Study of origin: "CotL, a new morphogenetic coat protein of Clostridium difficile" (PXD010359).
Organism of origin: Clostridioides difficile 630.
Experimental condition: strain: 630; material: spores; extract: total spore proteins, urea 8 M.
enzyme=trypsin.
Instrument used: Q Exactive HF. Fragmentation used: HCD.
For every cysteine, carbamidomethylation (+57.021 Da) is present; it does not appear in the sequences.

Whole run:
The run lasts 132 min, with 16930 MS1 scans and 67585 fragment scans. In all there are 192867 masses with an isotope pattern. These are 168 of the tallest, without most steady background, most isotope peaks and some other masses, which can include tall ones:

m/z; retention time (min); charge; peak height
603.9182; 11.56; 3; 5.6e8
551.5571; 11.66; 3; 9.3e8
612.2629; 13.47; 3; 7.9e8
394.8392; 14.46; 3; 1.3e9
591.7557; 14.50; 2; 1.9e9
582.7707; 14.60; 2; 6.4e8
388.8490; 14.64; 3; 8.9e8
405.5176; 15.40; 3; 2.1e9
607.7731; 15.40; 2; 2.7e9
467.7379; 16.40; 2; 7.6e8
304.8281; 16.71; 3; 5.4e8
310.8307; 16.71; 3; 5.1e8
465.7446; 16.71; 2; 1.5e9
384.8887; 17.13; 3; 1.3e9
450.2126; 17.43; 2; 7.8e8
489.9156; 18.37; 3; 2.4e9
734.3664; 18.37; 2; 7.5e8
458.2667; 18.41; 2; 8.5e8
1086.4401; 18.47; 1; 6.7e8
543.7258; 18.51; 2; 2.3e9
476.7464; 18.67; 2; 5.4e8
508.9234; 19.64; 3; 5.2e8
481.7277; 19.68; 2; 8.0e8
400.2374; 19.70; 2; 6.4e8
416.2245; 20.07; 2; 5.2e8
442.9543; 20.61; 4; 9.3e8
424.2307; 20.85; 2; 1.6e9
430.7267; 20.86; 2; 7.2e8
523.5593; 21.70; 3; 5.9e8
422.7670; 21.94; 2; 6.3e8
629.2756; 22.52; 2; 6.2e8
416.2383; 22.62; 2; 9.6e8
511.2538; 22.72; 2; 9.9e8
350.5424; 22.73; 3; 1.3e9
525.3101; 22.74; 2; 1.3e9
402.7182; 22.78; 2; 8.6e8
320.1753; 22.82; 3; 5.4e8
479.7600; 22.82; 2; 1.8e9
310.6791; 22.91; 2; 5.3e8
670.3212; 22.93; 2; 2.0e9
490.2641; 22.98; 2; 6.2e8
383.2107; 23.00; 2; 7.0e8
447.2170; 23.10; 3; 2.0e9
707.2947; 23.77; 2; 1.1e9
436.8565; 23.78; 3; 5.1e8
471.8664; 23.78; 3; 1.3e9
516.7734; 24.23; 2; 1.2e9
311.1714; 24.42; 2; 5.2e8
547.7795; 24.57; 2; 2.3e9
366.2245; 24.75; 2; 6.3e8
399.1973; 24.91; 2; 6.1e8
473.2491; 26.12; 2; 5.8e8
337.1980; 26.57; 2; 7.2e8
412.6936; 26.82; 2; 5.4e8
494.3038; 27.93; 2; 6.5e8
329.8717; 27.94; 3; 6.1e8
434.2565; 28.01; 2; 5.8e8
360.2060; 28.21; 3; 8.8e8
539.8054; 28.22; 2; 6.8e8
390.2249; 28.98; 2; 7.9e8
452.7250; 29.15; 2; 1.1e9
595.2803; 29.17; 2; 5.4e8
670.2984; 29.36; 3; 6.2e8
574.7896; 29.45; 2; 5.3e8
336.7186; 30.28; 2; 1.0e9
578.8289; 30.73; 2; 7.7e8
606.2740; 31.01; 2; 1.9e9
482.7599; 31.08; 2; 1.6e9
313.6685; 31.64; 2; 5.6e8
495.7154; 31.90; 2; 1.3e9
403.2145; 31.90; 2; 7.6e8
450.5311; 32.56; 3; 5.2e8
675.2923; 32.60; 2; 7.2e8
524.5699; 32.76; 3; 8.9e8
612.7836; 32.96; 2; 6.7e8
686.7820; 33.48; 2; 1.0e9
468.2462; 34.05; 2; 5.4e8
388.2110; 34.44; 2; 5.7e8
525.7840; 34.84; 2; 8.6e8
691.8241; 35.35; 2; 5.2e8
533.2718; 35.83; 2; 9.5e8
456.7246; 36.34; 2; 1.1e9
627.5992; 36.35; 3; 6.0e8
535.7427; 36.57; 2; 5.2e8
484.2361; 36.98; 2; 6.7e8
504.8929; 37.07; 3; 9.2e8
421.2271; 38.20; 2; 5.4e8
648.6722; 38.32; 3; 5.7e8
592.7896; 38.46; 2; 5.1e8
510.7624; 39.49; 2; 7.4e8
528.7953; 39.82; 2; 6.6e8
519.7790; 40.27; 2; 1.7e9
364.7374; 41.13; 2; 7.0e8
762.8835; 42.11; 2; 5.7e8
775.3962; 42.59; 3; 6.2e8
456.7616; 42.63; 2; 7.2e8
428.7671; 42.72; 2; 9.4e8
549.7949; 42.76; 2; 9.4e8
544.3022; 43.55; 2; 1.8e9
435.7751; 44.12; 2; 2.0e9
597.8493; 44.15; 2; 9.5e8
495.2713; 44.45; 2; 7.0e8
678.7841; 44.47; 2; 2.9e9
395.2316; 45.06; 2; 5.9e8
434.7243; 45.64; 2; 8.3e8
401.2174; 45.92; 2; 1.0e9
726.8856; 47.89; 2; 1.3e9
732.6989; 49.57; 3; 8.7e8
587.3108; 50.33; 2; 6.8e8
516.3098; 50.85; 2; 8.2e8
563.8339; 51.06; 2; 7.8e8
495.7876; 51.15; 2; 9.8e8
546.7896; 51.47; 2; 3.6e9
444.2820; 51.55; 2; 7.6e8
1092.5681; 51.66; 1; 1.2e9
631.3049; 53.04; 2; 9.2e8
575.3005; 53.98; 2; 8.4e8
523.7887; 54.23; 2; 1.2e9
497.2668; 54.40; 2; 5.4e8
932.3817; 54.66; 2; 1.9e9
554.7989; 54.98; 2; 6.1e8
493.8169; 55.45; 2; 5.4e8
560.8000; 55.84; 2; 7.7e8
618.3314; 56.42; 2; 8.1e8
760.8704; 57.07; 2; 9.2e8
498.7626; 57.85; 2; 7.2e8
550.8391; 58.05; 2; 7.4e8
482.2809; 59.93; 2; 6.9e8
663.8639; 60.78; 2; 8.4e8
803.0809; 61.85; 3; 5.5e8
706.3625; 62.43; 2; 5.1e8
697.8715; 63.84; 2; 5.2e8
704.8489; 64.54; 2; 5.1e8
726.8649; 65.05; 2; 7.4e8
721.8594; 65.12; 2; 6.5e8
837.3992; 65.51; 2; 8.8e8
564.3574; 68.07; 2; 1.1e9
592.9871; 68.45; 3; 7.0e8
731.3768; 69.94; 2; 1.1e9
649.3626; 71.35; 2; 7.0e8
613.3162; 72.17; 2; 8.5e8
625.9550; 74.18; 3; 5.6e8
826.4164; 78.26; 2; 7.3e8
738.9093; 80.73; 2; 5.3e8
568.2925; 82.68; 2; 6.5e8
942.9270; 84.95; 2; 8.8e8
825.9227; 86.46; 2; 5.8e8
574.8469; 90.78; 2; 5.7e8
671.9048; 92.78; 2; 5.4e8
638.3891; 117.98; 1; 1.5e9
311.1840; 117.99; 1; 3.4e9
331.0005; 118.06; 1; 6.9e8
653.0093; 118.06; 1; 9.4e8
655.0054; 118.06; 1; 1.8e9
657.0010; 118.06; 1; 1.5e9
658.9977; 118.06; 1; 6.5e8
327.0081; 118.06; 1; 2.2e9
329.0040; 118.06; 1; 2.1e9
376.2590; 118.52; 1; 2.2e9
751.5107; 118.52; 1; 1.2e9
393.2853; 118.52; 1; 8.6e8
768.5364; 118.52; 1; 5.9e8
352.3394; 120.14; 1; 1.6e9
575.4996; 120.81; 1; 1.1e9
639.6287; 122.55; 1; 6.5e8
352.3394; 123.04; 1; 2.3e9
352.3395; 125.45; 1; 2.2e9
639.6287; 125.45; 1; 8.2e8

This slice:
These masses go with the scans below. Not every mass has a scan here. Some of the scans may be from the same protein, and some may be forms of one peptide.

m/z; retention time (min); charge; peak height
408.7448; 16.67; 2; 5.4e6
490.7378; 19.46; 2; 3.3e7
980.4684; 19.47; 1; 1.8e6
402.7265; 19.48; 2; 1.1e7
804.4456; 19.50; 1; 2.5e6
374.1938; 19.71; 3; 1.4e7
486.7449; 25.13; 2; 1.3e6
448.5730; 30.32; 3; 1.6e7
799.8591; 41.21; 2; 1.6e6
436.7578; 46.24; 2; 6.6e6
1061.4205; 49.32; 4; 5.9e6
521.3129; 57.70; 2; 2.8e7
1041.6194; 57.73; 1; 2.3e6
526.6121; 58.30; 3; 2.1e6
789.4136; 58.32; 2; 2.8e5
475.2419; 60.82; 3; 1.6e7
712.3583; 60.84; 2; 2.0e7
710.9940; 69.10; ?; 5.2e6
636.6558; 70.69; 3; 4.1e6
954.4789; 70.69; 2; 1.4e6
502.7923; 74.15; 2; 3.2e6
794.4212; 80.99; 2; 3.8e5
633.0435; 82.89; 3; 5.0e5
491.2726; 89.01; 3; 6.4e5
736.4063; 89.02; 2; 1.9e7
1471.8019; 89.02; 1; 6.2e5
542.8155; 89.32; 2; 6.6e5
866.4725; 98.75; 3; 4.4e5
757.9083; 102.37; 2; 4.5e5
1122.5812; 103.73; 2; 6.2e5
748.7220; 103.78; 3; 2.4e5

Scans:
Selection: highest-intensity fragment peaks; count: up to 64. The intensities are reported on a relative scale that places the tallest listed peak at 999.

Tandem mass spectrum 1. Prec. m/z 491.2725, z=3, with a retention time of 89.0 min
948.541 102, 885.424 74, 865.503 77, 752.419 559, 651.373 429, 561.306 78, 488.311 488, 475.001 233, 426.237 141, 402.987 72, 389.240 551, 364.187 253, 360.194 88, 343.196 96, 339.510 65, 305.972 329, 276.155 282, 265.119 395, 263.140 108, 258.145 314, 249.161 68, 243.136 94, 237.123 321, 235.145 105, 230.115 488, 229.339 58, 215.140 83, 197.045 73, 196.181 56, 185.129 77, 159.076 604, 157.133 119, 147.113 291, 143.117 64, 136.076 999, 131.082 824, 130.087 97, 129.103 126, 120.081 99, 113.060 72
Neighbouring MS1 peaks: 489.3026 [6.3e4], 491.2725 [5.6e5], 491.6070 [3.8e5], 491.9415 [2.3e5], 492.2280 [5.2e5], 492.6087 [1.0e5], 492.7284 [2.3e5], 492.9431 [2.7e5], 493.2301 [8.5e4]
Leading candidate: SAALYTLTYVLEK 0.99
Source protein: Valine--tRNA ligase (valS, Q180A1)
Fragment annotation: 129.10 -> y1-H2O, 130.09 -> y1-NH3, 131.08 -> a2, 136.08 -> imm. Y, 147.11 -> y1, 157.13 -> internal AL-CO, 159.08 -> b2, 185.13 -> internal AL, 215.14 -> internal TL, 230.12 -> b3, 235.15 -> internal YV-CO, 237.12 -> internal YT-CO, 243.14 -> internal LE, 258.15 -> y2-H2O, 263.14 -> internal YV, 265.12 -> internal YT, 276.16 -> y2, 343.20 -> b4, 364.19 -> internal TYV, 389.24 -> y3, 488.31 -> y4, 651.37 -> y5, 752.42 -> y6, 865.50 -> y7, 948.54 -> y8-H2O

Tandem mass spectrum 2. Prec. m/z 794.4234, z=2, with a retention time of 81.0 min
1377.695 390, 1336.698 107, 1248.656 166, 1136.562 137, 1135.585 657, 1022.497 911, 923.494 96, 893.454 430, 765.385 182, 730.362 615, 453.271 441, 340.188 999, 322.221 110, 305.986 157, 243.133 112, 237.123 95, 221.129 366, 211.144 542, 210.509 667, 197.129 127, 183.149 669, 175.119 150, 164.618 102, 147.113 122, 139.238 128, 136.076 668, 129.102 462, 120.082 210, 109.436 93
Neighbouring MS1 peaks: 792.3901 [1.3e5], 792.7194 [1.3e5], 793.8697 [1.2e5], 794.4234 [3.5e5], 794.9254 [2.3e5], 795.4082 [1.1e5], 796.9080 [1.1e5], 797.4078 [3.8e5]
Leading candidate: PLEIIEQYGADALR 0.99
Source protein: Valine--tRNA ligase (valS, Q180A1)
Fragment annotation: 136.08 -> imm. Y, 175.12 -> y1, 183.15 -> a2, 211.14 -> b2, 243.13 -> internal LE, 340.19 -> b3, 453.27 -> b4, 765.39 -> y7, 893.45 -> y8, 1022.50 -> y9, 1135.59 -> y10, 1248.66 -> y11, 1377.70 -> y12

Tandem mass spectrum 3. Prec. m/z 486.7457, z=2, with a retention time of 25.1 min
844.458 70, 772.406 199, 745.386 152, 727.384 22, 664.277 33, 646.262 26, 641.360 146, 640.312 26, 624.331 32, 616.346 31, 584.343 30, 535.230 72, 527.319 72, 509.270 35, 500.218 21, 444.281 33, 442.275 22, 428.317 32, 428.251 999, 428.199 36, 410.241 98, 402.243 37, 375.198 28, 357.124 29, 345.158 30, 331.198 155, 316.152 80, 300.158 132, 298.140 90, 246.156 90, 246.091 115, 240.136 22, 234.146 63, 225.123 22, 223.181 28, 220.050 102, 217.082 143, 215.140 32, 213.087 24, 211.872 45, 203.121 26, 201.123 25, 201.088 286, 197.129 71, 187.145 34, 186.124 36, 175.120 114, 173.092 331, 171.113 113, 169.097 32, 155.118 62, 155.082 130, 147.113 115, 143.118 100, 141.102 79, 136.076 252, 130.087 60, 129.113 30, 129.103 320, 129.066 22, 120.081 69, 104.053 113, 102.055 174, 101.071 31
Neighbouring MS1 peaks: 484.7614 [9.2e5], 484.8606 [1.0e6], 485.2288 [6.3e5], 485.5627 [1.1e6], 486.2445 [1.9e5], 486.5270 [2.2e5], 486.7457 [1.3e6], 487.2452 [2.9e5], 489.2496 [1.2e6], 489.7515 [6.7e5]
Leading candidate: AEMNVPPSK 0.99
Source protein: Valine--tRNA ligase (valS, Q180A1)
Fragment annotation: 102.06 -> imm. E, 104.05 -> imm. M, 129.10 -> y1-H2O, 130.09 -> y1-NH3, 147.11 -> y1, 173.09 -> a2, 197.13 -> internal VP, 201.09 -> b2, 234.15 -> y2, 246.09 -> internal MN, 331.20 -> y3, 345.16 -> internal MNV, 410.24 -> y4-H2O, 428.25 -> y4, 527.32 -> y5, 624.33 -> y6-NH3, 641.36 -> y6, 772.41 -> y7

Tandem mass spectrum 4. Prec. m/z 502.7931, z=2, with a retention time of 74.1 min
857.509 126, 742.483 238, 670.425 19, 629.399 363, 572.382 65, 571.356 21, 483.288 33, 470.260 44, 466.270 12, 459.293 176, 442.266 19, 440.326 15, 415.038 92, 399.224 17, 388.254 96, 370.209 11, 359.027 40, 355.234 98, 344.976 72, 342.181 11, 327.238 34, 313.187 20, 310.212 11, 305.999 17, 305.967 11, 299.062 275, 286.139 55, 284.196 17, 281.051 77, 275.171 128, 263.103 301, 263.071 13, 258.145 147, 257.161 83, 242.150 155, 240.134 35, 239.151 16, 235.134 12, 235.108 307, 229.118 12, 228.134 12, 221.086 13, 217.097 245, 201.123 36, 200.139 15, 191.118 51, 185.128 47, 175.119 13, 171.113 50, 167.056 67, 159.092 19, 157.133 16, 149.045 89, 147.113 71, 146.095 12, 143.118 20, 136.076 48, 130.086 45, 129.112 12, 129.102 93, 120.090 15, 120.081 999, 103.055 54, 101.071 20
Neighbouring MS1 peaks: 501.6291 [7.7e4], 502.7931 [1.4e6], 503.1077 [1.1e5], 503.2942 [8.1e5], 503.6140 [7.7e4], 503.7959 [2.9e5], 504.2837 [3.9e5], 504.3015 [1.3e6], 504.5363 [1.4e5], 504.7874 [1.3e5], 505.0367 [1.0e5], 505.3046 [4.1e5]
Leading candidate: FDLGIALQK 0.99
Source protein: Valine--tRNA ligase (valS, Q180A1)
Fragment annotation: 101.07 -> imm. Q, 120.08 -> imm. F, 129.10 -> y1-H2O, 130.09 -> y1-NH3, 143.12 -> internal LG-CO, 147.11 -> y1, 157.13 -> internal IA-CO, 171.11 -> internal LG, 185.13 -> internal IA, 201.12 -> internal DL-CO, 229.12 -> internal DL, 235.11 -> a2, 242.15 -> internal LQ, 257.16 -> y2-H2O, 258.15 -> y2-NH3, 263.10 -> b2, 275.17 -> y2, 284.20 -> internal LGI, 286.14 -> internal DLG, 313.19 -> internal ALQ, 355.23 -> internal LGIA, 388.25 -> y3, 399.22 -> internal DLGI, 442.27 -> y4-NH3, 459.29 -> y4, 572.38 -> y5, 629.40 -> y6, 742.48 -> y7, 857.51 -> y8

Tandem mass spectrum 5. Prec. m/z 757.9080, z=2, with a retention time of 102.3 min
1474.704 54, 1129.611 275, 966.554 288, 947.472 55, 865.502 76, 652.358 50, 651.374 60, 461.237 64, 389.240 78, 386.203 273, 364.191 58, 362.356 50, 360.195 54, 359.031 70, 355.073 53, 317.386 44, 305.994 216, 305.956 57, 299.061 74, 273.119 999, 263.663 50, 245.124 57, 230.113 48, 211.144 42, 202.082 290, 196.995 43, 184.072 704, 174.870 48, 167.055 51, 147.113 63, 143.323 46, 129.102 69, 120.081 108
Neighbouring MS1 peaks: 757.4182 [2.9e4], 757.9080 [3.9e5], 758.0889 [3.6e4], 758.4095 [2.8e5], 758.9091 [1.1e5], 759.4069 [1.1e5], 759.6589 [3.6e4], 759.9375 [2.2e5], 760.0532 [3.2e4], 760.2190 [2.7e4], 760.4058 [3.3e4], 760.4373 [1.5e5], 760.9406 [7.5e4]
Against scan 1, this peptide measures about 43.01 Da heavier. The peaks in common include that scan's y1, y3, y5 and y7. Moved by the same mass: that scan's b2 to 202.08, b3 to 273.12, b4 to 386.20.
Leading candidate: [Carbamyl]-SAALYTLTYVLEK 0.90
Source protein: Valine--tRNA ligase (valS, Q180A1)
Fragment annotation: 129.10 -> y1-H2O, 147.11 -> y1, 184.07 -> b2-H2O, 202.08 -> b2, 245.12 -> a3, 273.12 -> b3, 386.20 -> b4, 389.24 -> y3, 651.37 -> y5, 865.50 -> y7, 966.55 -> y8, 1129.61 -> y9

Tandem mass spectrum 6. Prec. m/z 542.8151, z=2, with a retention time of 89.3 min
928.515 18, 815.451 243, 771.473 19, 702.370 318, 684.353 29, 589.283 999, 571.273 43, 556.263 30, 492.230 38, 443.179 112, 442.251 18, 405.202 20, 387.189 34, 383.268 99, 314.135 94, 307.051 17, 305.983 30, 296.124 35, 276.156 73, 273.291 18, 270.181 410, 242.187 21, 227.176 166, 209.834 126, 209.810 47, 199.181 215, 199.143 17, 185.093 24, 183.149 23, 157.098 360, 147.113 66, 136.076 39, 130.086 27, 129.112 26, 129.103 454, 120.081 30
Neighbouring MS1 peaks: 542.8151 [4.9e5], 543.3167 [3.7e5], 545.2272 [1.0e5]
Leading candidate: [Carbamyl]-LIIIPSEEK 0.90
Source protein: Valine--tRNA ligase (valS, Q180A1)
Fragment annotation: 129.10 -> a1, 130.09 -> y1-NH3, 147.11 -> y1, 157.10 -> b1, 185.09 -> internal PS, 199.18 -> internal II-CO, 227.18 -> internal II, 242.19 -> a2, 270.18 -> b2, 276.16 -> y2, 296.12 -> internal PSE-H2O, 314.14 -> internal PSE, 383.27 -> b3, 387.19 -> y3-H2O, 405.20 -> y3, 443.18 -> internal PSEE, 492.23 -> y4, 571.27 -> y5-H2O, 589.28 -> y5, 684.35 -> y6-H2O, 702.37 -> y6, 815.45 -> y7

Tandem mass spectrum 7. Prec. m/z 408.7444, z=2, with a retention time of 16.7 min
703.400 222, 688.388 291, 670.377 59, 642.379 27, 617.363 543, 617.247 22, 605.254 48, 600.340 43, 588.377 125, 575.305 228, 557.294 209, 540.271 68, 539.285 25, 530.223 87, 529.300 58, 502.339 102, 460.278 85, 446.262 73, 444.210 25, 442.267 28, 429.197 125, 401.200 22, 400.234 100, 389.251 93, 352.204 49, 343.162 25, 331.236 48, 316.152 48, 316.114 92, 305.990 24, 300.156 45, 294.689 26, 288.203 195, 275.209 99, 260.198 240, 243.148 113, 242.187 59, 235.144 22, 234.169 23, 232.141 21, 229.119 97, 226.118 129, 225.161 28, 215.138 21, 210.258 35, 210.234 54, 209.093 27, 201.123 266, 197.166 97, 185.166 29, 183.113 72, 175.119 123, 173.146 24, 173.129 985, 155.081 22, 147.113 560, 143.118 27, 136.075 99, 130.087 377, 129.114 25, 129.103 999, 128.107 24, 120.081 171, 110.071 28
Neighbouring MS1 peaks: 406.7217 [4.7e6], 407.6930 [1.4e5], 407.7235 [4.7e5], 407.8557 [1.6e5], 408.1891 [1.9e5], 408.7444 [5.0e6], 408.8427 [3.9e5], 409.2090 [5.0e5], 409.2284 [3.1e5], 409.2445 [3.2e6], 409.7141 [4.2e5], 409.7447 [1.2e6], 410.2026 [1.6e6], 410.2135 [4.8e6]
Leading candidate: KLEGEIK 0.90; or LDKEALK 0.05
Source protein: Valine--tRNA ligase (valS, Q180A1)
Fragment annotation, assuming the first: 129.10 -> y1-H2O, 130.09 -> y1-NH3, 147.11 -> y1, 225.16 -> b2-NH3, 242.19 -> b2, 260.20 -> y2, 300.16 -> internal LEG, 316.11 -> internal EGE, 400.23 -> precursor-NH3^2, 429.20 -> internal LEGE, 446.26 -> y4, 529.30 -> a5, 539.29 -> b5-H2O, 540.27 -> b5-NH3, 557.29 -> b5, 575.31 -> y5, 642.38 -> a6, 670.38 -> b6, 688.39 -> y6

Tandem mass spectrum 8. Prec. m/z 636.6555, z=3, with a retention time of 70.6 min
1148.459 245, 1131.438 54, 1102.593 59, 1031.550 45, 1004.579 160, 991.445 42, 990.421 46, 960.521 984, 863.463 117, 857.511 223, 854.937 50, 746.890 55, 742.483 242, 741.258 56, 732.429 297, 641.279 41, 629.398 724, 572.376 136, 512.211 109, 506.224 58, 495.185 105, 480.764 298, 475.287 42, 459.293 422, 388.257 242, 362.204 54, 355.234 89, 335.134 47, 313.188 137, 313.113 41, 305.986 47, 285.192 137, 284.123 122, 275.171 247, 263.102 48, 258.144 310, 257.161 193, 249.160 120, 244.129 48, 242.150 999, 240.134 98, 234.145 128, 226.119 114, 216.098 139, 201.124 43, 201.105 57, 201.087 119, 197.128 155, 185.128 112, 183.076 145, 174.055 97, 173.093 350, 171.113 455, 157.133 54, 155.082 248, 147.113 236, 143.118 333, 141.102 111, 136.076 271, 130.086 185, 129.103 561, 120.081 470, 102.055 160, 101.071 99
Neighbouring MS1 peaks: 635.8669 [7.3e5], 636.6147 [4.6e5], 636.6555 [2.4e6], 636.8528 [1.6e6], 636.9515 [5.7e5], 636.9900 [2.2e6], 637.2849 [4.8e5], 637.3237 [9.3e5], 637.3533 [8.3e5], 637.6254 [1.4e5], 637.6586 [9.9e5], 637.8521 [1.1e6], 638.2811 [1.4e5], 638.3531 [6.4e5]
Against scan 4, the neutral mass is about 903.37 Da heavier. The peaks in common include that scan's y1, y2, y3, y4, y5, y6, y7 and y8.
Leading candidate: EATNNMDKFDLGIALQK 0.99
Source protein: Valine--tRNA ligase (valS, Q180A1)
Fragment annotation: 101.07 -> imm. Q, 102.06 -> a1, 120.08 -> imm. F, 129.10 -> y1-H2O, 130.09 -> y1-NH3, 143.12 -> internal LG-CO, 147.11 -> y1, 157.13 -> internal IA-CO, 171.11 -> internal LG, 173.09 -> a2, 183.08 -> b2-H2O, 185.13 -> internal IA, 201.09 -> b2, 216.10 -> internal TN, 242.15 -> internal LQ, 244.13 -> internal DK, 257.16 -> y2-H2O, 258.14 -> y2-NH3, 263.10 -> internal FD, 275.17 -> y2, 284.12 -> b3-H2O, 313.19 -> internal ALQ, 355.23 -> internal LGIA, 388.26 -> y3, 459.29 -> y4, 506.22 -> internal DKFD, 512.21 -> b5-H2O, 572.38 -> y5, 629.40 -> y6, 742.48 -> y7, 746.89 -> y13^2, 857.51 -> y8, 1004.58 -> y9, 1148.46 -> b10-H2O

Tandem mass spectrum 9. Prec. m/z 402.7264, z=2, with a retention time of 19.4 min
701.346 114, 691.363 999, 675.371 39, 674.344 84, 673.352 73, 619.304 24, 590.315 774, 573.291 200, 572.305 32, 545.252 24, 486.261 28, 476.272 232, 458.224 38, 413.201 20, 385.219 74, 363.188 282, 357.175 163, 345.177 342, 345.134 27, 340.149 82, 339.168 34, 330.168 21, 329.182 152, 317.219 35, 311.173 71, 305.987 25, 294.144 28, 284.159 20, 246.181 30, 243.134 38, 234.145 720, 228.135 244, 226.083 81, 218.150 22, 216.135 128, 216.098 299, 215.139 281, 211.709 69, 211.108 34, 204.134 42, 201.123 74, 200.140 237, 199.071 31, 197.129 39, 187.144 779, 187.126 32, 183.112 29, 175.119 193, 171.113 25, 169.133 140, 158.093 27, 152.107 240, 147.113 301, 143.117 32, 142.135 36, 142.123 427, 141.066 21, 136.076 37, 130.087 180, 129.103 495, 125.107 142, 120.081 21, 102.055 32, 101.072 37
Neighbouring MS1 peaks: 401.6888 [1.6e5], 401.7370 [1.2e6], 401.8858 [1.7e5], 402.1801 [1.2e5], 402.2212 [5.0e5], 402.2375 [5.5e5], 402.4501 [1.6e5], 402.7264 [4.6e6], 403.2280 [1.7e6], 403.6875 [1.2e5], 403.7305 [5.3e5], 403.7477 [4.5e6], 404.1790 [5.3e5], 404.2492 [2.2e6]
Leading candidate: LTNLESK 0.99
Source protein: Valine--tRNA ligase (valS, Q180A1)
Fragment annotation: 102.06 -> imm. E, 129.10 -> y1-H2O, 130.09 -> y1-NH3, 147.11 -> y1, 187.14 -> a2, 197.13 -> b2-H2O, 200.14 -> internal NL-CO, 215.14 -> b2, 216.10 -> internal TN, 216.14 -> y2-H2O, 228.14 -> internal NL, 234.15 -> y2, 243.13 -> internal LE, 311.17 -> b3-H2O, 329.18 -> b3, 330.17 -> internal LES, 339.17 -> internal NLE-H2O, 345.18 -> y3-H2O, 357.18 -> internal NLE, 363.19 -> y3, 458.22 -> internal TNLE, 476.27 -> y4, 572.31 -> y5-H2O, 573.29 -> y5-NH3, 590.32 -> y5, 673.35 -> y6-H2O, 691.36 -> y6

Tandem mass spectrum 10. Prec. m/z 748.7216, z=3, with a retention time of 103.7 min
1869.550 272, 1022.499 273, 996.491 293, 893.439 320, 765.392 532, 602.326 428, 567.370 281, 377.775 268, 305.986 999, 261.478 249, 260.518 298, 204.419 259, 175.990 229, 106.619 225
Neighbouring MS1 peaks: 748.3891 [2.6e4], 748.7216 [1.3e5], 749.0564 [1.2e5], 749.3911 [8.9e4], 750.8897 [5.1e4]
Relative to scan 2, this peptide measures about 656.31 Da heavier. Shared peaks include that scan's y7, y8 and y9. Moved by the same mass: scan 2's b3 to 996.49 (b10 here).
Leading candidate: SLGNGIDPLEIIEQYGADALR 0.90
Source protein: Valine--tRNA ligase (valS, Q180A1)
Fragment annotation: 602.33 -> y6, 765.39 -> y7, 893.44 -> y8, 996.49 -> b10, 1022.50 -> y9

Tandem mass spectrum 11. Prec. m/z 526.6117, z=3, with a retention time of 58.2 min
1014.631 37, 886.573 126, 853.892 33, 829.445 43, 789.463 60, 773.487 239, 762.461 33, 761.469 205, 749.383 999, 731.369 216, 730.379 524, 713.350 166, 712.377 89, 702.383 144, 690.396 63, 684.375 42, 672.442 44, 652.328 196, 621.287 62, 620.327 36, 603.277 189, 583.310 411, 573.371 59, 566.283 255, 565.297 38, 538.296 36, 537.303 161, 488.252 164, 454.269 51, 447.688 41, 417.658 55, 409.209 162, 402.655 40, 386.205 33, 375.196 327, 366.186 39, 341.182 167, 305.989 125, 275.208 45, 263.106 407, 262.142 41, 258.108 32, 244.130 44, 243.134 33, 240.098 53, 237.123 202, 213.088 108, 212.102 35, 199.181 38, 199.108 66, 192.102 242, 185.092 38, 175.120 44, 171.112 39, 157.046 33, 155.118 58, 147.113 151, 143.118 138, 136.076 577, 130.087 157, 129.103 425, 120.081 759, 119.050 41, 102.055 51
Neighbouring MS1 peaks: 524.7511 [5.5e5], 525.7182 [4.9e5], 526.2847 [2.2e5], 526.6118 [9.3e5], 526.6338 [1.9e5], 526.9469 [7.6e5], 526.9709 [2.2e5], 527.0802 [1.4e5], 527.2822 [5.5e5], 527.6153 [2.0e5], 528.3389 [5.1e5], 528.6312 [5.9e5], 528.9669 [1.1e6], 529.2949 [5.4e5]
Leading candidate: [Delta:H(2)C(2)]-KGELEFVPDKFDK 0.90
Source protein: Valine--tRNA ligase (valS, Q180A1)
Fragment annotation: 102.06 -> imm. E, 120.08 -> imm. F, 129.10 -> y1-H2O, 130.09 -> y1-NH3, 147.11 -> y1, 155.12 -> b1, 185.09 -> internal PD-CO, 213.09 -> internal PD, 243.13 -> internal EL, 244.13 -> y2-H2O, 262.14 -> y2, 341.18 -> b3, 366.19 -> y6-H2O^2, 375.20 -> y6^2, 409.21 -> y3, 454.27 -> b4, 488.25 -> internal PDKF, 537.30 -> y4, 565.30 -> b5-H2O, 566.28 -> b5-NH3, 583.31 -> b5, 603.28 -> internal PDKFD, 652.33 -> y5, 702.38 -> a6, 713.35 -> b6-NH3, 730.38 -> b6, 731.37 -> y6-H2O, 749.38 -> y6, 829.45 -> b7

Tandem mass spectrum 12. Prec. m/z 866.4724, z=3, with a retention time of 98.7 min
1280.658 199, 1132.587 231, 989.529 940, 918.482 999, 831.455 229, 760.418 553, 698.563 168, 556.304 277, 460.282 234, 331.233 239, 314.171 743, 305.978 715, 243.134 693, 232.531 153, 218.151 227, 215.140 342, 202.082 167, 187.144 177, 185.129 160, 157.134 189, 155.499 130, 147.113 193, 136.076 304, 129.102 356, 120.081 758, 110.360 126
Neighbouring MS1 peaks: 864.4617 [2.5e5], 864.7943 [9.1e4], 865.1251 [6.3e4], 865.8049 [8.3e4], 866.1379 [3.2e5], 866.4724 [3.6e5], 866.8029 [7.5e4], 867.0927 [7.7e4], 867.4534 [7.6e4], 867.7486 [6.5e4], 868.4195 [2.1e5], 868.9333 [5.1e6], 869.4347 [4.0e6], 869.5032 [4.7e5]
Leading candidate: IEAIELGKDYFITLASASNVEIAK with an M+2 precursor 0.99
Source protein: Valine--tRNA ligase (valS, Q180A1)
Fragment annotation: 120.08 -> imm. F, 129.10 -> y1-H2O, 136.08 -> imm. Y, 147.11 -> y1, 157.13 -> internal AI-CO, 185.13 -> internal AI, 202.08 -> internal SN, 215.14 -> a2, 218.15 -> y2, 243.13 -> b2, 314.17 -> b3, 331.23 -> y3, 460.28 -> y4, 556.30 -> b5, 760.42 -> y7, 831.46 -> y8, 918.48 -> y9, 989.53 -> y10, 1132.59 -> b10

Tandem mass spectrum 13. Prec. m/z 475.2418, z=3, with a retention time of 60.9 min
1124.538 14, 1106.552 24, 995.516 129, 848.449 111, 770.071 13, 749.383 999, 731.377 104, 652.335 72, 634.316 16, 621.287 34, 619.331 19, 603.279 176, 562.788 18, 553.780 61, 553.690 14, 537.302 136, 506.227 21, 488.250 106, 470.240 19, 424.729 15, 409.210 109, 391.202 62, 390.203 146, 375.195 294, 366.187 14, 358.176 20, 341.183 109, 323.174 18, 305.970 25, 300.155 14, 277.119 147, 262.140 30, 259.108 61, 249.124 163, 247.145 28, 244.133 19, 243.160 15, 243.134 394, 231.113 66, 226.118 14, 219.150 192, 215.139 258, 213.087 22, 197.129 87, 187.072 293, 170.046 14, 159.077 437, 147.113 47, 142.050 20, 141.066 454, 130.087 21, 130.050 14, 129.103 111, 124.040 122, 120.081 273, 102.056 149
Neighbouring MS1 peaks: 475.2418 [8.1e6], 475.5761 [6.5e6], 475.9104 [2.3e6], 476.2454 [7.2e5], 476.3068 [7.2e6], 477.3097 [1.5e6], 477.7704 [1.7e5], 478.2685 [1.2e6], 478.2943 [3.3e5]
Against scan 11, the neutral mass is about 154.11 Da lighter. Shared peaks include that scan's y1, y2, y3, y4, y5, y6 and y6^2. Moved by the same mass: that scan's b3 to 187.07 (b2 here), b4 to 300.16 (b3 here).
Leading candidate: GELEFVPDKFDK 0.99
Source protein: Valine--tRNA ligase (valS, Q180A1)
Fragment annotation: 102.06 -> imm. E, 120.08 -> imm. F, 129.10 -> y1-H2O, 130.09 -> y1-NH3, 147.11 -> y1, 159.08 -> a2, 187.07 -> b2, 197.13 -> internal VP, 213.09 -> internal PD, 215.14 -> internal EL-CO, 219.15 -> internal FV-CO, 243.13 -> internal EL, 244.13 -> y2-H2O, 247.15 -> internal FV, 249.12 -> internal EF-CO, 259.11 -> internal EF-H2O, 262.14 -> y2, 277.12 -> internal EF, 300.16 -> b3, 341.18 -> internal PDK, 366.19 -> y6-H2O^2, 375.20 -> y6^2, 390.20 -> internal LEF, 391.20 -> y3-H2O, 409.21 -> y3, 424.73 -> y7^2, 488.25 -> internal PDKF, 506.23 -> internal DKFD, 537.30 -> y4, 553.78 -> y9-H2O^2, 562.79 -> y9^2, 603.28 -> internal PDKFD, 619.33 -> y10^2, 634.32 -> y5-H2O, 652.34 -> y5, 731.38 -> y6-H2O, 749.38 -> y6, 848.45 -> y7, 995.52 -> y8, 1106.55 -> y9-H2O

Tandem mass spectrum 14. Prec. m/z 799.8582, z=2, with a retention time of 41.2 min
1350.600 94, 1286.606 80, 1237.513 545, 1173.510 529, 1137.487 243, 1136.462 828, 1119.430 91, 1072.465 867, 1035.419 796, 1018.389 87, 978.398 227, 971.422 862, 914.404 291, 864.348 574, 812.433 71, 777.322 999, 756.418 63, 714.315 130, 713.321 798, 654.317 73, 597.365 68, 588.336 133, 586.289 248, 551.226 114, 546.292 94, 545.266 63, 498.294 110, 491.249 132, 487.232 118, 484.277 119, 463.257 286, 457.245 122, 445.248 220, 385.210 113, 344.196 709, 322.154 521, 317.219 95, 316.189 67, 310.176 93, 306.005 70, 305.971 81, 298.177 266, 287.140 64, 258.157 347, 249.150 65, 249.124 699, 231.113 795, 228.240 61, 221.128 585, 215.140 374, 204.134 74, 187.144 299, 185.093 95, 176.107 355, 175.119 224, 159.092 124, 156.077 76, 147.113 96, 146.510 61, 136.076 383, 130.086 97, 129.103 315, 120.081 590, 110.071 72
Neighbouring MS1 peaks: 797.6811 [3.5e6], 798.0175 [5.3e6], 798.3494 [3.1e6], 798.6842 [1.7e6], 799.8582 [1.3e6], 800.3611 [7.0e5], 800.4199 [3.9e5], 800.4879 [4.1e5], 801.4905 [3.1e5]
Leading candidate: FTLTTGNSPENDM[Oxidation]R 0.99
Source protein: Valine--tRNA ligase (valS, Q180A1)
Fragment annotation: 120.08 -> imm. F, 175.12 -> y1, 185.09 -> internal SP, 187.14 -> internal TL-CO, 215.14 -> internal TL, 221.13 -> a2, 231.11 -> b2-H2O, 249.12 -> b2, 258.16 -> y2-CH4SO, 298.18 -> internal TLT-H2O, 316.19 -> internal TLT, 322.15 -> y2, 344.20 -> b3-H2O, 445.25 -> b4-H2O, 463.26 -> b4, 546.29 -> b5-H2O, 551.23 -> y4, 713.32 -> y6-CH4SO, 777.32 -> y6, 864.35 -> y7, 914.40 -> y8-CH4SO, 971.42 -> y9-CH4SO, 978.40 -> y8, 1018.39 -> y9-NH3, 1035.42 -> y9, 1072.47 -> y10-CH4SO, 1119.43 -> y10-NH3, 1136.46 -> y10, 1173.51 -> y11-CH4SO, 1237.51 -> y11, 1286.61 -> y12-CH4SO, 1350.60 -> y12

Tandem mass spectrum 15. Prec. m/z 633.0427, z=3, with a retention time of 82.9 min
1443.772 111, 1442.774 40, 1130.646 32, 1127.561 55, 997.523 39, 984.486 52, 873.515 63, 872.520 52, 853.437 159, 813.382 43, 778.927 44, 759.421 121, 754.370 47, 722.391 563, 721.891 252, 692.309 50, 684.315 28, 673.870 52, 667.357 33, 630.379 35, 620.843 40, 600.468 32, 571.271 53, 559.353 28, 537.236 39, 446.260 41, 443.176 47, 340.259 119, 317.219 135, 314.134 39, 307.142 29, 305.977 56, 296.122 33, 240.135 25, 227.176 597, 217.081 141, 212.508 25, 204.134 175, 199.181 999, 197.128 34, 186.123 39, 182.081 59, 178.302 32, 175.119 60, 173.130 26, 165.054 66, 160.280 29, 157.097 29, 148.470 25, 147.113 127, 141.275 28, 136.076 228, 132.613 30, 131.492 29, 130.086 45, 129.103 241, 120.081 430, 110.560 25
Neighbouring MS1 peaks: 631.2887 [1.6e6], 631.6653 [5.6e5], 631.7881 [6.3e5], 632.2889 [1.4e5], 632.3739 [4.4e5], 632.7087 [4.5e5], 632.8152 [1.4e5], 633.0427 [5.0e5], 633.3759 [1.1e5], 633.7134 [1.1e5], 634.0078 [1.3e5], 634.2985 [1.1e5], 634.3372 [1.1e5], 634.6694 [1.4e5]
Leading candidate: LIIIPSEEKIEAIELGK with an M+2 precursor 0.99
Source protein: Valine--tRNA ligase (valS, Q180A1)
Fragment annotation: 129.10 -> y1-H2O, 130.09 -> y1-NH3, 147.11 -> y1, 186.12 -> y2-H2O, 199.18 -> a2, 204.13 -> y2, 217.08 -> internal SE, 227.18 -> b2, 296.12 -> internal PSE-H2O, 314.13 -> internal PSE, 317.22 -> y3, 340.26 -> b3, 443.18 -> internal PSEE, 446.26 -> y4, 571.27 -> internal PSEEK, 620.84 -> y11-H2O^2, 630.38 -> y6, 721.89 -> y13^2, 722.39 -> y13^2 M+1, 759.42 -> y7, 1442.77 -> y13, 1443.77 -> y13 M+1

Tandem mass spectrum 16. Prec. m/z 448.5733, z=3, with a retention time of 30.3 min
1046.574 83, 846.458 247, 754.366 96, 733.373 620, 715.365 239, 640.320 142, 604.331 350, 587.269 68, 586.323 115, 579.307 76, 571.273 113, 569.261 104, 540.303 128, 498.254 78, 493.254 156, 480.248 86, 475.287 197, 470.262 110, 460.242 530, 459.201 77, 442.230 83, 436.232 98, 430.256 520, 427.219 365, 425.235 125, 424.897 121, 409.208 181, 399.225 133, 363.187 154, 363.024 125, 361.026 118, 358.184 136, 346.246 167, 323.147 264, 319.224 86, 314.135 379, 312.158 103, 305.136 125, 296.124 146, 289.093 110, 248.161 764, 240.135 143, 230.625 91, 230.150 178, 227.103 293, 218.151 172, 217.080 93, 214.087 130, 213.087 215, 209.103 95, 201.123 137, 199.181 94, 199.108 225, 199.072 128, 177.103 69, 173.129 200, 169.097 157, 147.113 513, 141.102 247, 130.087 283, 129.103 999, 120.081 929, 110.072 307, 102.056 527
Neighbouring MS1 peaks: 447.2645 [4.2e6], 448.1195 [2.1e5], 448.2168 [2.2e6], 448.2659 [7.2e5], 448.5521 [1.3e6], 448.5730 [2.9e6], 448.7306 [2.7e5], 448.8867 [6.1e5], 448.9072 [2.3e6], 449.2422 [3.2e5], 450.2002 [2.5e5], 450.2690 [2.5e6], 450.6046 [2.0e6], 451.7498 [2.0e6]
Leading candidate: APESLIEEEKAK 0.99
Source protein: Valine--tRNA ligase (valS, Q180A1)
Fragment annotation: 102.06 -> imm. E, 129.10 -> y1-H2O, 130.09 -> y1-NH3, 141.10 -> a2, 147.11 -> y1, 169.10 -> b2, 201.12 -> y2-NH3, 218.15 -> y2, 296.12 -> internal PES-H2O, 314.14 -> internal PES, 346.25 -> y3, 358.18 -> y6-H2O^2, 424.90 -> y11^3, 425.24 -> y11^3 M+1, 427.22 -> internal PESL, 470.26 -> a5, 475.29 -> y4, 480.25 -> b5-H2O, 498.25 -> b5, 540.30 -> internal PESLI, 579.31 -> y10-H2O^2, 586.32 -> y5-H2O, 604.33 -> y5, 715.37 -> y6-H2O, 733.37 -> y6, 846.46 -> y7, 1046.57 -> y9

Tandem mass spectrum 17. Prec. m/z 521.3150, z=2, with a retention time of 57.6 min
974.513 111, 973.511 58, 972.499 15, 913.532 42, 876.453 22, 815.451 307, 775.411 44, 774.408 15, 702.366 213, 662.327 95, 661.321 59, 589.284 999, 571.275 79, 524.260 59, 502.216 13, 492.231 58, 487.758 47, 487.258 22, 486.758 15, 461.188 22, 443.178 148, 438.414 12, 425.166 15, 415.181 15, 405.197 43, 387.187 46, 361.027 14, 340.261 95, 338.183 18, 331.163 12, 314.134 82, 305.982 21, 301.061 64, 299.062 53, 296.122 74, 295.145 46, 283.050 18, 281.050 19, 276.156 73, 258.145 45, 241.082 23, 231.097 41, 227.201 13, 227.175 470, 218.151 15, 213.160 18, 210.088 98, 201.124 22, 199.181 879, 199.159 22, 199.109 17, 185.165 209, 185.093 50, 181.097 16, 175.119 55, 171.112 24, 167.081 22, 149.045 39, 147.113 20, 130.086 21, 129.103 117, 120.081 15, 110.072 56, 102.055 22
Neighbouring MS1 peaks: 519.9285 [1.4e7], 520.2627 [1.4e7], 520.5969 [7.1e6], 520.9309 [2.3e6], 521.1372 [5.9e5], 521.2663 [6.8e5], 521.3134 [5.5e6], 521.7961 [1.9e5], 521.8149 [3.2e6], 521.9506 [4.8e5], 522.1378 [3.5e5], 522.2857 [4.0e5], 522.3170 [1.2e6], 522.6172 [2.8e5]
Compared with scan 6, this peptide measures about 43.00 Da lighter. The peaks in common include that scan's y1, y2, y3, y4, y5, y6 and y7. Moved by the same mass: scan 6's b2 to 227.18, b3 to 340.26.
Leading candidate: LIIIPSEEK 0.99
Source protein: Valine--tRNA ligase (valS, Q180A1)
Fragment annotation: 102.06 -> imm. E, 129.10 -> y1-H2O, 130.09 -> y1-NH3, 147.11 -> y1, 167.08 -> internal PS-H2O, 185.09 -> internal PS, 199.18 -> a2, 227.18 -> b2, 258.15 -> y2-H2O, 276.16 -> y2, 295.15 -> y5^2, 296.12 -> internal PSE-H2O, 314.13 -> internal PSE, 340.26 -> b3, 387.19 -> y3-H2O, 405.20 -> y3, 443.18 -> internal PSEE, 492.23 -> y4, 571.28 -> y5-H2O, 589.28 -> y5, 702.37 -> y6, 815.45 -> y7

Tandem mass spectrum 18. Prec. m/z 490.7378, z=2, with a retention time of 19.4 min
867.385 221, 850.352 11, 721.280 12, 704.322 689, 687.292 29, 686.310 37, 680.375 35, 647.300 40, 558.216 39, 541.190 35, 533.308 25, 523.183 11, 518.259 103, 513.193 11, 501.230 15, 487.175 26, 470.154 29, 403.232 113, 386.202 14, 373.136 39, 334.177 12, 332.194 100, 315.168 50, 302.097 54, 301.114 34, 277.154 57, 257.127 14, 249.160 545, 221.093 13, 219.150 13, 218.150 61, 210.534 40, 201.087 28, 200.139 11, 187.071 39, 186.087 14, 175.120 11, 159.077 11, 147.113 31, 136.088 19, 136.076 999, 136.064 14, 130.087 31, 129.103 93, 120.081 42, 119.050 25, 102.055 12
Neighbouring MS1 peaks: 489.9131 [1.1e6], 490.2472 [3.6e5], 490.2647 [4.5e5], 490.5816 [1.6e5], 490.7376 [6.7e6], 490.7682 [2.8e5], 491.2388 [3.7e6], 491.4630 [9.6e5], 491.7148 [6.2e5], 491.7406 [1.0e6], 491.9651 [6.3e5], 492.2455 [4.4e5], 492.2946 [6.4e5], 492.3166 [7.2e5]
Leading candidate: LYGEDANAK 0.99
Source protein: Valine--tRNA ligase (valS, Q180A1)
Fragment annotation: 102.06 -> imm. E, 129.10 -> y1-H2O, 130.09 -> y1-NH3, 136.08 -> imm. Y, 147.11 -> y1, 159.08 -> internal GE-CO, 186.09 -> internal AN, 187.07 -> internal GE, 200.14 -> y2-H2O, 218.15 -> y2, 221.09 -> internal YG, 249.16 -> a2, 257.13 -> internal ANA, 277.15 -> b2, 301.11 -> internal DAN, 302.10 -> internal GED, 315.17 -> y3-NH3, 332.19 -> y3, 334.18 -> b3, 373.14 -> internal GEDA, 386.20 -> y4-NH3, 403.23 -> y4, 501.23 -> y5-NH3, 518.26 -> y5, 647.30 -> y6, 686.31 -> y7-H2O, 687.29 -> y7-NH3, 704.32 -> y7, 850.35 -> y8-NH3, 867.39 -> y8

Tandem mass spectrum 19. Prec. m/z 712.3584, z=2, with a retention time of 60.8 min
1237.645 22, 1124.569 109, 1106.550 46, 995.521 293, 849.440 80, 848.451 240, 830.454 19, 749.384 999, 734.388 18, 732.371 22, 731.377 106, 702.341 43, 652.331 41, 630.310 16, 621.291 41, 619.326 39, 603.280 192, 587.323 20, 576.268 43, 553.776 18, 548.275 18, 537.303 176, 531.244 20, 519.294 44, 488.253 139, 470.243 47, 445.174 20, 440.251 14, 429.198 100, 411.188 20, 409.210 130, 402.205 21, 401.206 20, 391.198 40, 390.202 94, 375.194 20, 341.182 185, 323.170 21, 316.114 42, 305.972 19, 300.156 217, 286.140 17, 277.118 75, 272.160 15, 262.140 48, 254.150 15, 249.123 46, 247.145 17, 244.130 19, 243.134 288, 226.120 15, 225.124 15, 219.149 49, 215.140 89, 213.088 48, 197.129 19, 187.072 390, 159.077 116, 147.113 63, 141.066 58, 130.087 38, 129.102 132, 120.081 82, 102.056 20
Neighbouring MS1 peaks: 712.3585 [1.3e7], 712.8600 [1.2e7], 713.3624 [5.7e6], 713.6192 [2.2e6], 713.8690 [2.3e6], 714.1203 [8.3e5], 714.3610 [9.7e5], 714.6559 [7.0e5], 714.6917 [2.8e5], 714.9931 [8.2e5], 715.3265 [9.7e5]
Same neutral mass as scan 13, at another charge and at about the same time. Shared peaks include scan 13's y3, y4, y5, y6, y6^2, y7, y8 and y10^2.
Leading candidate: GELEFVPDKFDK 0.99
Source protein: Valine--tRNA ligase (valS, Q180A1)
Fragment annotation: 102.06 -> imm. E, 120.08 -> imm. F, 129.10 -> y1-H2O, 130.09 -> y1-NH3, 147.11 -> y1, 159.08 -> a2, 187.07 -> b2, 197.13 -> internal VP, 213.09 -> internal PD, 215.14 -> internal EL-CO, 219.15 -> internal FV-CO, 225.12 -> internal EL-H2O, 243.13 -> internal EL, 244.13 -> y2-H2O, 247.15 -> internal FV, 249.12 -> internal EF-CO, 262.14 -> y2, 272.16 -> a3, 277.12 -> internal EF, 300.16 -> b3, 341.18 -> internal PDK, 375.19 -> y6^2, 390.20 -> internal LEF, 391.20 -> y3-H2O, 401.21 -> a4, 409.21 -> y3, 411.19 -> b4-H2O, 429.20 -> b4, 440.25 -> internal VPDK, 488.25 -> internal PDKF, 519.29 -> y4-H2O, 537.30 -> y4, 548.28 -> a5, 553.78 -> y9-H2O^2, 576.27 -> b5, 603.28 -> internal PDKFD, 619.33 -> y10^2, 652.33 -> y5, 731.38 -> y6-H2O, 749.38 -> y6, 848.45 -> y7, 995.52 -> y8, 1106.55 -> y9-H2O, 1124.57 -> y9, 1237.65 -> y10

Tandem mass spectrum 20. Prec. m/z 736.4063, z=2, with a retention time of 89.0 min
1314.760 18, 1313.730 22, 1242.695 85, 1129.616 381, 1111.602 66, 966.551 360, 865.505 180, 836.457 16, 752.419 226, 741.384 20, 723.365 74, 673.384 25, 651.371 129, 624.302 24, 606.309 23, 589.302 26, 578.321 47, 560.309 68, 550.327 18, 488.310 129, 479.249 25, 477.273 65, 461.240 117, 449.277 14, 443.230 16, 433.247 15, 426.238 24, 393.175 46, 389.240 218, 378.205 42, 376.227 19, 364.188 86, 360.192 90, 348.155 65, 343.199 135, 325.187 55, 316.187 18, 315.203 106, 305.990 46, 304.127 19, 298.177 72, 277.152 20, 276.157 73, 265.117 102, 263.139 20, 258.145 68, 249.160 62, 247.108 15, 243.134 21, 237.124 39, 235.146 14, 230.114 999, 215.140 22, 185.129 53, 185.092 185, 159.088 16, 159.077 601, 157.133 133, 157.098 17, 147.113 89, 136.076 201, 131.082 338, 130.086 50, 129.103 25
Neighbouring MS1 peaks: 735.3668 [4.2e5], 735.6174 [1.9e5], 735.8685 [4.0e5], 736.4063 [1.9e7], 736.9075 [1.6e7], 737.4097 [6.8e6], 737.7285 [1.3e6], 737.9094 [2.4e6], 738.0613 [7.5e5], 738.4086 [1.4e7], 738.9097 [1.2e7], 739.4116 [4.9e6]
Same neutral mass as scan 1, in a different charge state and at about the same time. The peaks in common include scan 1's b4, y1, y2, y3, y4, y5, y6 and y7.
Leading candidate: SAALYTLTYVLEK 0.99
Source protein: Valine--tRNA ligase (valS, Q180A1)
Fragment annotation: 129.10 -> y1-H2O, 130.09 -> y1-NH3, 131.08 -> a2, 136.08 -> imm. Y, 147.11 -> y1, 157.13 -> internal AL-CO, 159.08 -> b2, 185.13 -> internal AL, 215.14 -> internal TL, 230.11 -> b3, 235.15 -> internal YV-CO, 237.12 -> internal YT-CO, 243.13 -> internal LE, 247.11 -> internal YT-H2O, 258.15 -> y2-H2O, 263.14 -> internal YV, 265.12 -> internal YT, 276.16 -> y2, 298.18 -> internal TLT-H2O, 315.20 -> a4, 316.19 -> internal TLT, 325.19 -> b4-H2O, 343.20 -> b4, 360.19 -> internal LYT-H2O, 364.19 -> internal TYV, 378.21 -> internal LYT, 389.24 -> y3, 477.27 -> internal LTYV, 479.25 -> internal YTLT, 488.31 -> y4, 589.30 -> b6-H2O, 651.37 -> y5, 752.42 -> y6, 865.51 -> y7, 966.55 -> y8, 1111.60 -> y9-H2O, 1129.62 -> y9, 1242.70 -> y10, 1313.73 -> y11

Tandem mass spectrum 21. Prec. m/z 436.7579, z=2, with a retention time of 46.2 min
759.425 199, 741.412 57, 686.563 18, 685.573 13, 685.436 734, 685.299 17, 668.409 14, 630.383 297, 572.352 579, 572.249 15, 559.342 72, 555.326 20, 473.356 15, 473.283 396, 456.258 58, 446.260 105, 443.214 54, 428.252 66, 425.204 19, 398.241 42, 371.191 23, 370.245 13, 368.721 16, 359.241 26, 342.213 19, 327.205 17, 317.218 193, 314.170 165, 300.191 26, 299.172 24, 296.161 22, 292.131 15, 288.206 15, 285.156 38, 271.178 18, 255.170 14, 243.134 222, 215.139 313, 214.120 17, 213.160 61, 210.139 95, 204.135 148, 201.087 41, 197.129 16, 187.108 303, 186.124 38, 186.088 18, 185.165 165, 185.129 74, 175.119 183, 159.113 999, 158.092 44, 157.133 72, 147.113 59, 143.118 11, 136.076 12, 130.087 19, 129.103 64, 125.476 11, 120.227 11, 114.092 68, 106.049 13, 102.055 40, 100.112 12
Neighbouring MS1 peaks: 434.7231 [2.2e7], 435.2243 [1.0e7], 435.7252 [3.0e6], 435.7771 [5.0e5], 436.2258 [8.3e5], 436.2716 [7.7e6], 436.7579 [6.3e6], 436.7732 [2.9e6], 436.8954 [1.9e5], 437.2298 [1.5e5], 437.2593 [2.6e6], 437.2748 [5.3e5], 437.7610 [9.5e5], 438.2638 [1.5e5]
Leading candidate: IEAIELGK 0.99
Source protein: Valine--tRNA ligase (valS, Q180A1)
Fragment annotation: 102.06 -> imm. E, 129.10 -> y1-H2O, 130.09 -> y1-NH3, 147.11 -> y1, 186.12 -> y2-H2O, 187.11 -> y2-NH3, 204.14 -> y2, 215.14 -> a2, 243.13 -> b2, 296.16 -> b3-H2O, 300.19 -> y3-NH3, 314.17 -> b3, 317.22 -> y3, 428.25 -> y4-H2O, 443.21 -> internal EAIE, 446.26 -> y4, 559.34 -> y5, 630.38 -> y6, 741.41 -> y7-H2O, 759.43 -> y7

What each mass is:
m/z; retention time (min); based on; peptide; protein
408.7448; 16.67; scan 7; KLEGEIK; valS
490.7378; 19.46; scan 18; LYGEDANAK; valS
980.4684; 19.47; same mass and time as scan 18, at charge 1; LYGEDANAK; valS
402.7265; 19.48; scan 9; LTNLESK; valS
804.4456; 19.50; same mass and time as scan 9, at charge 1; LTNLESK; valS
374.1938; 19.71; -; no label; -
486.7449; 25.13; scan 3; AEMNVPPSK; valS
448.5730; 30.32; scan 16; APESLIEEEKAK; valS
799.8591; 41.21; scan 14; FTLTTGNSPENDM[Oxidation]R; valS
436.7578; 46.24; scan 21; IEAIELGK; valS
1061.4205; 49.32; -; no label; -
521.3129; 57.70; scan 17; LIIIPSEEK; valS
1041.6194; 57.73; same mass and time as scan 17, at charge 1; LIIIPSEEK; valS
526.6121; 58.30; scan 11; [Delta:H(2)C(2)]-KGELEFVPDKFDK; valS
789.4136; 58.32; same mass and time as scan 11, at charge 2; [Delta:H(2)C(2)]-KGELEFVPDKFDK; valS
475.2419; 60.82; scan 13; GELEFVPDKFDK; valS
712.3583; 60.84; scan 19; GELEFVPDKFDK; valS
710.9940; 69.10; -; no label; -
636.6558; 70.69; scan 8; EATNNMDKFDLGIALQK; valS
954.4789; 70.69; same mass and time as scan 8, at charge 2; EATNNMDKFDLGIALQK; valS
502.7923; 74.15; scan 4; FDLGIALQK; valS
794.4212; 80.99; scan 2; PLEIIEQYGADALR; valS
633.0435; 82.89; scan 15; LIIIPSEEKIEAIELGK with an M+2 precursor; valS
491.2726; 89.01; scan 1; SAALYTLTYVLEK; valS
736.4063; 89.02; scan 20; SAALYTLTYVLEK; valS
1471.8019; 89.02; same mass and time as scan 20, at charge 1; SAALYTLTYVLEK; valS
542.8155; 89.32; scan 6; [Carbamyl]-LIIIPSEEK; valS
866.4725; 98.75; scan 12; IEAIELGKDYFITLASASNVEIAK with an M+2 precursor; valS
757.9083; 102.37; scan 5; [Carbamyl]-SAALYTLTYVLEK; valS
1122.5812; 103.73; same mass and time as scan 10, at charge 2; SLGNGIDPLEIIEQYGADALR; valS
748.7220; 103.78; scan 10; SLGNGIDPLEIIEQYGADALR; valS

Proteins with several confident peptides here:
- Scans 1, 2, 3, 4, 5, 6, 7, 8, 9, 10, 11, 12, 13, 14, 15, 16, 17, 18, 19, 20 and 21: 17 peptides of Valine--tRNA ligase (valS, Q180A1). These scans cover residues 380-392, 531-565, 626-642, 663-684, 747-755, 759-791, 833-839, 854-865 and 880-886 of its 888 residues.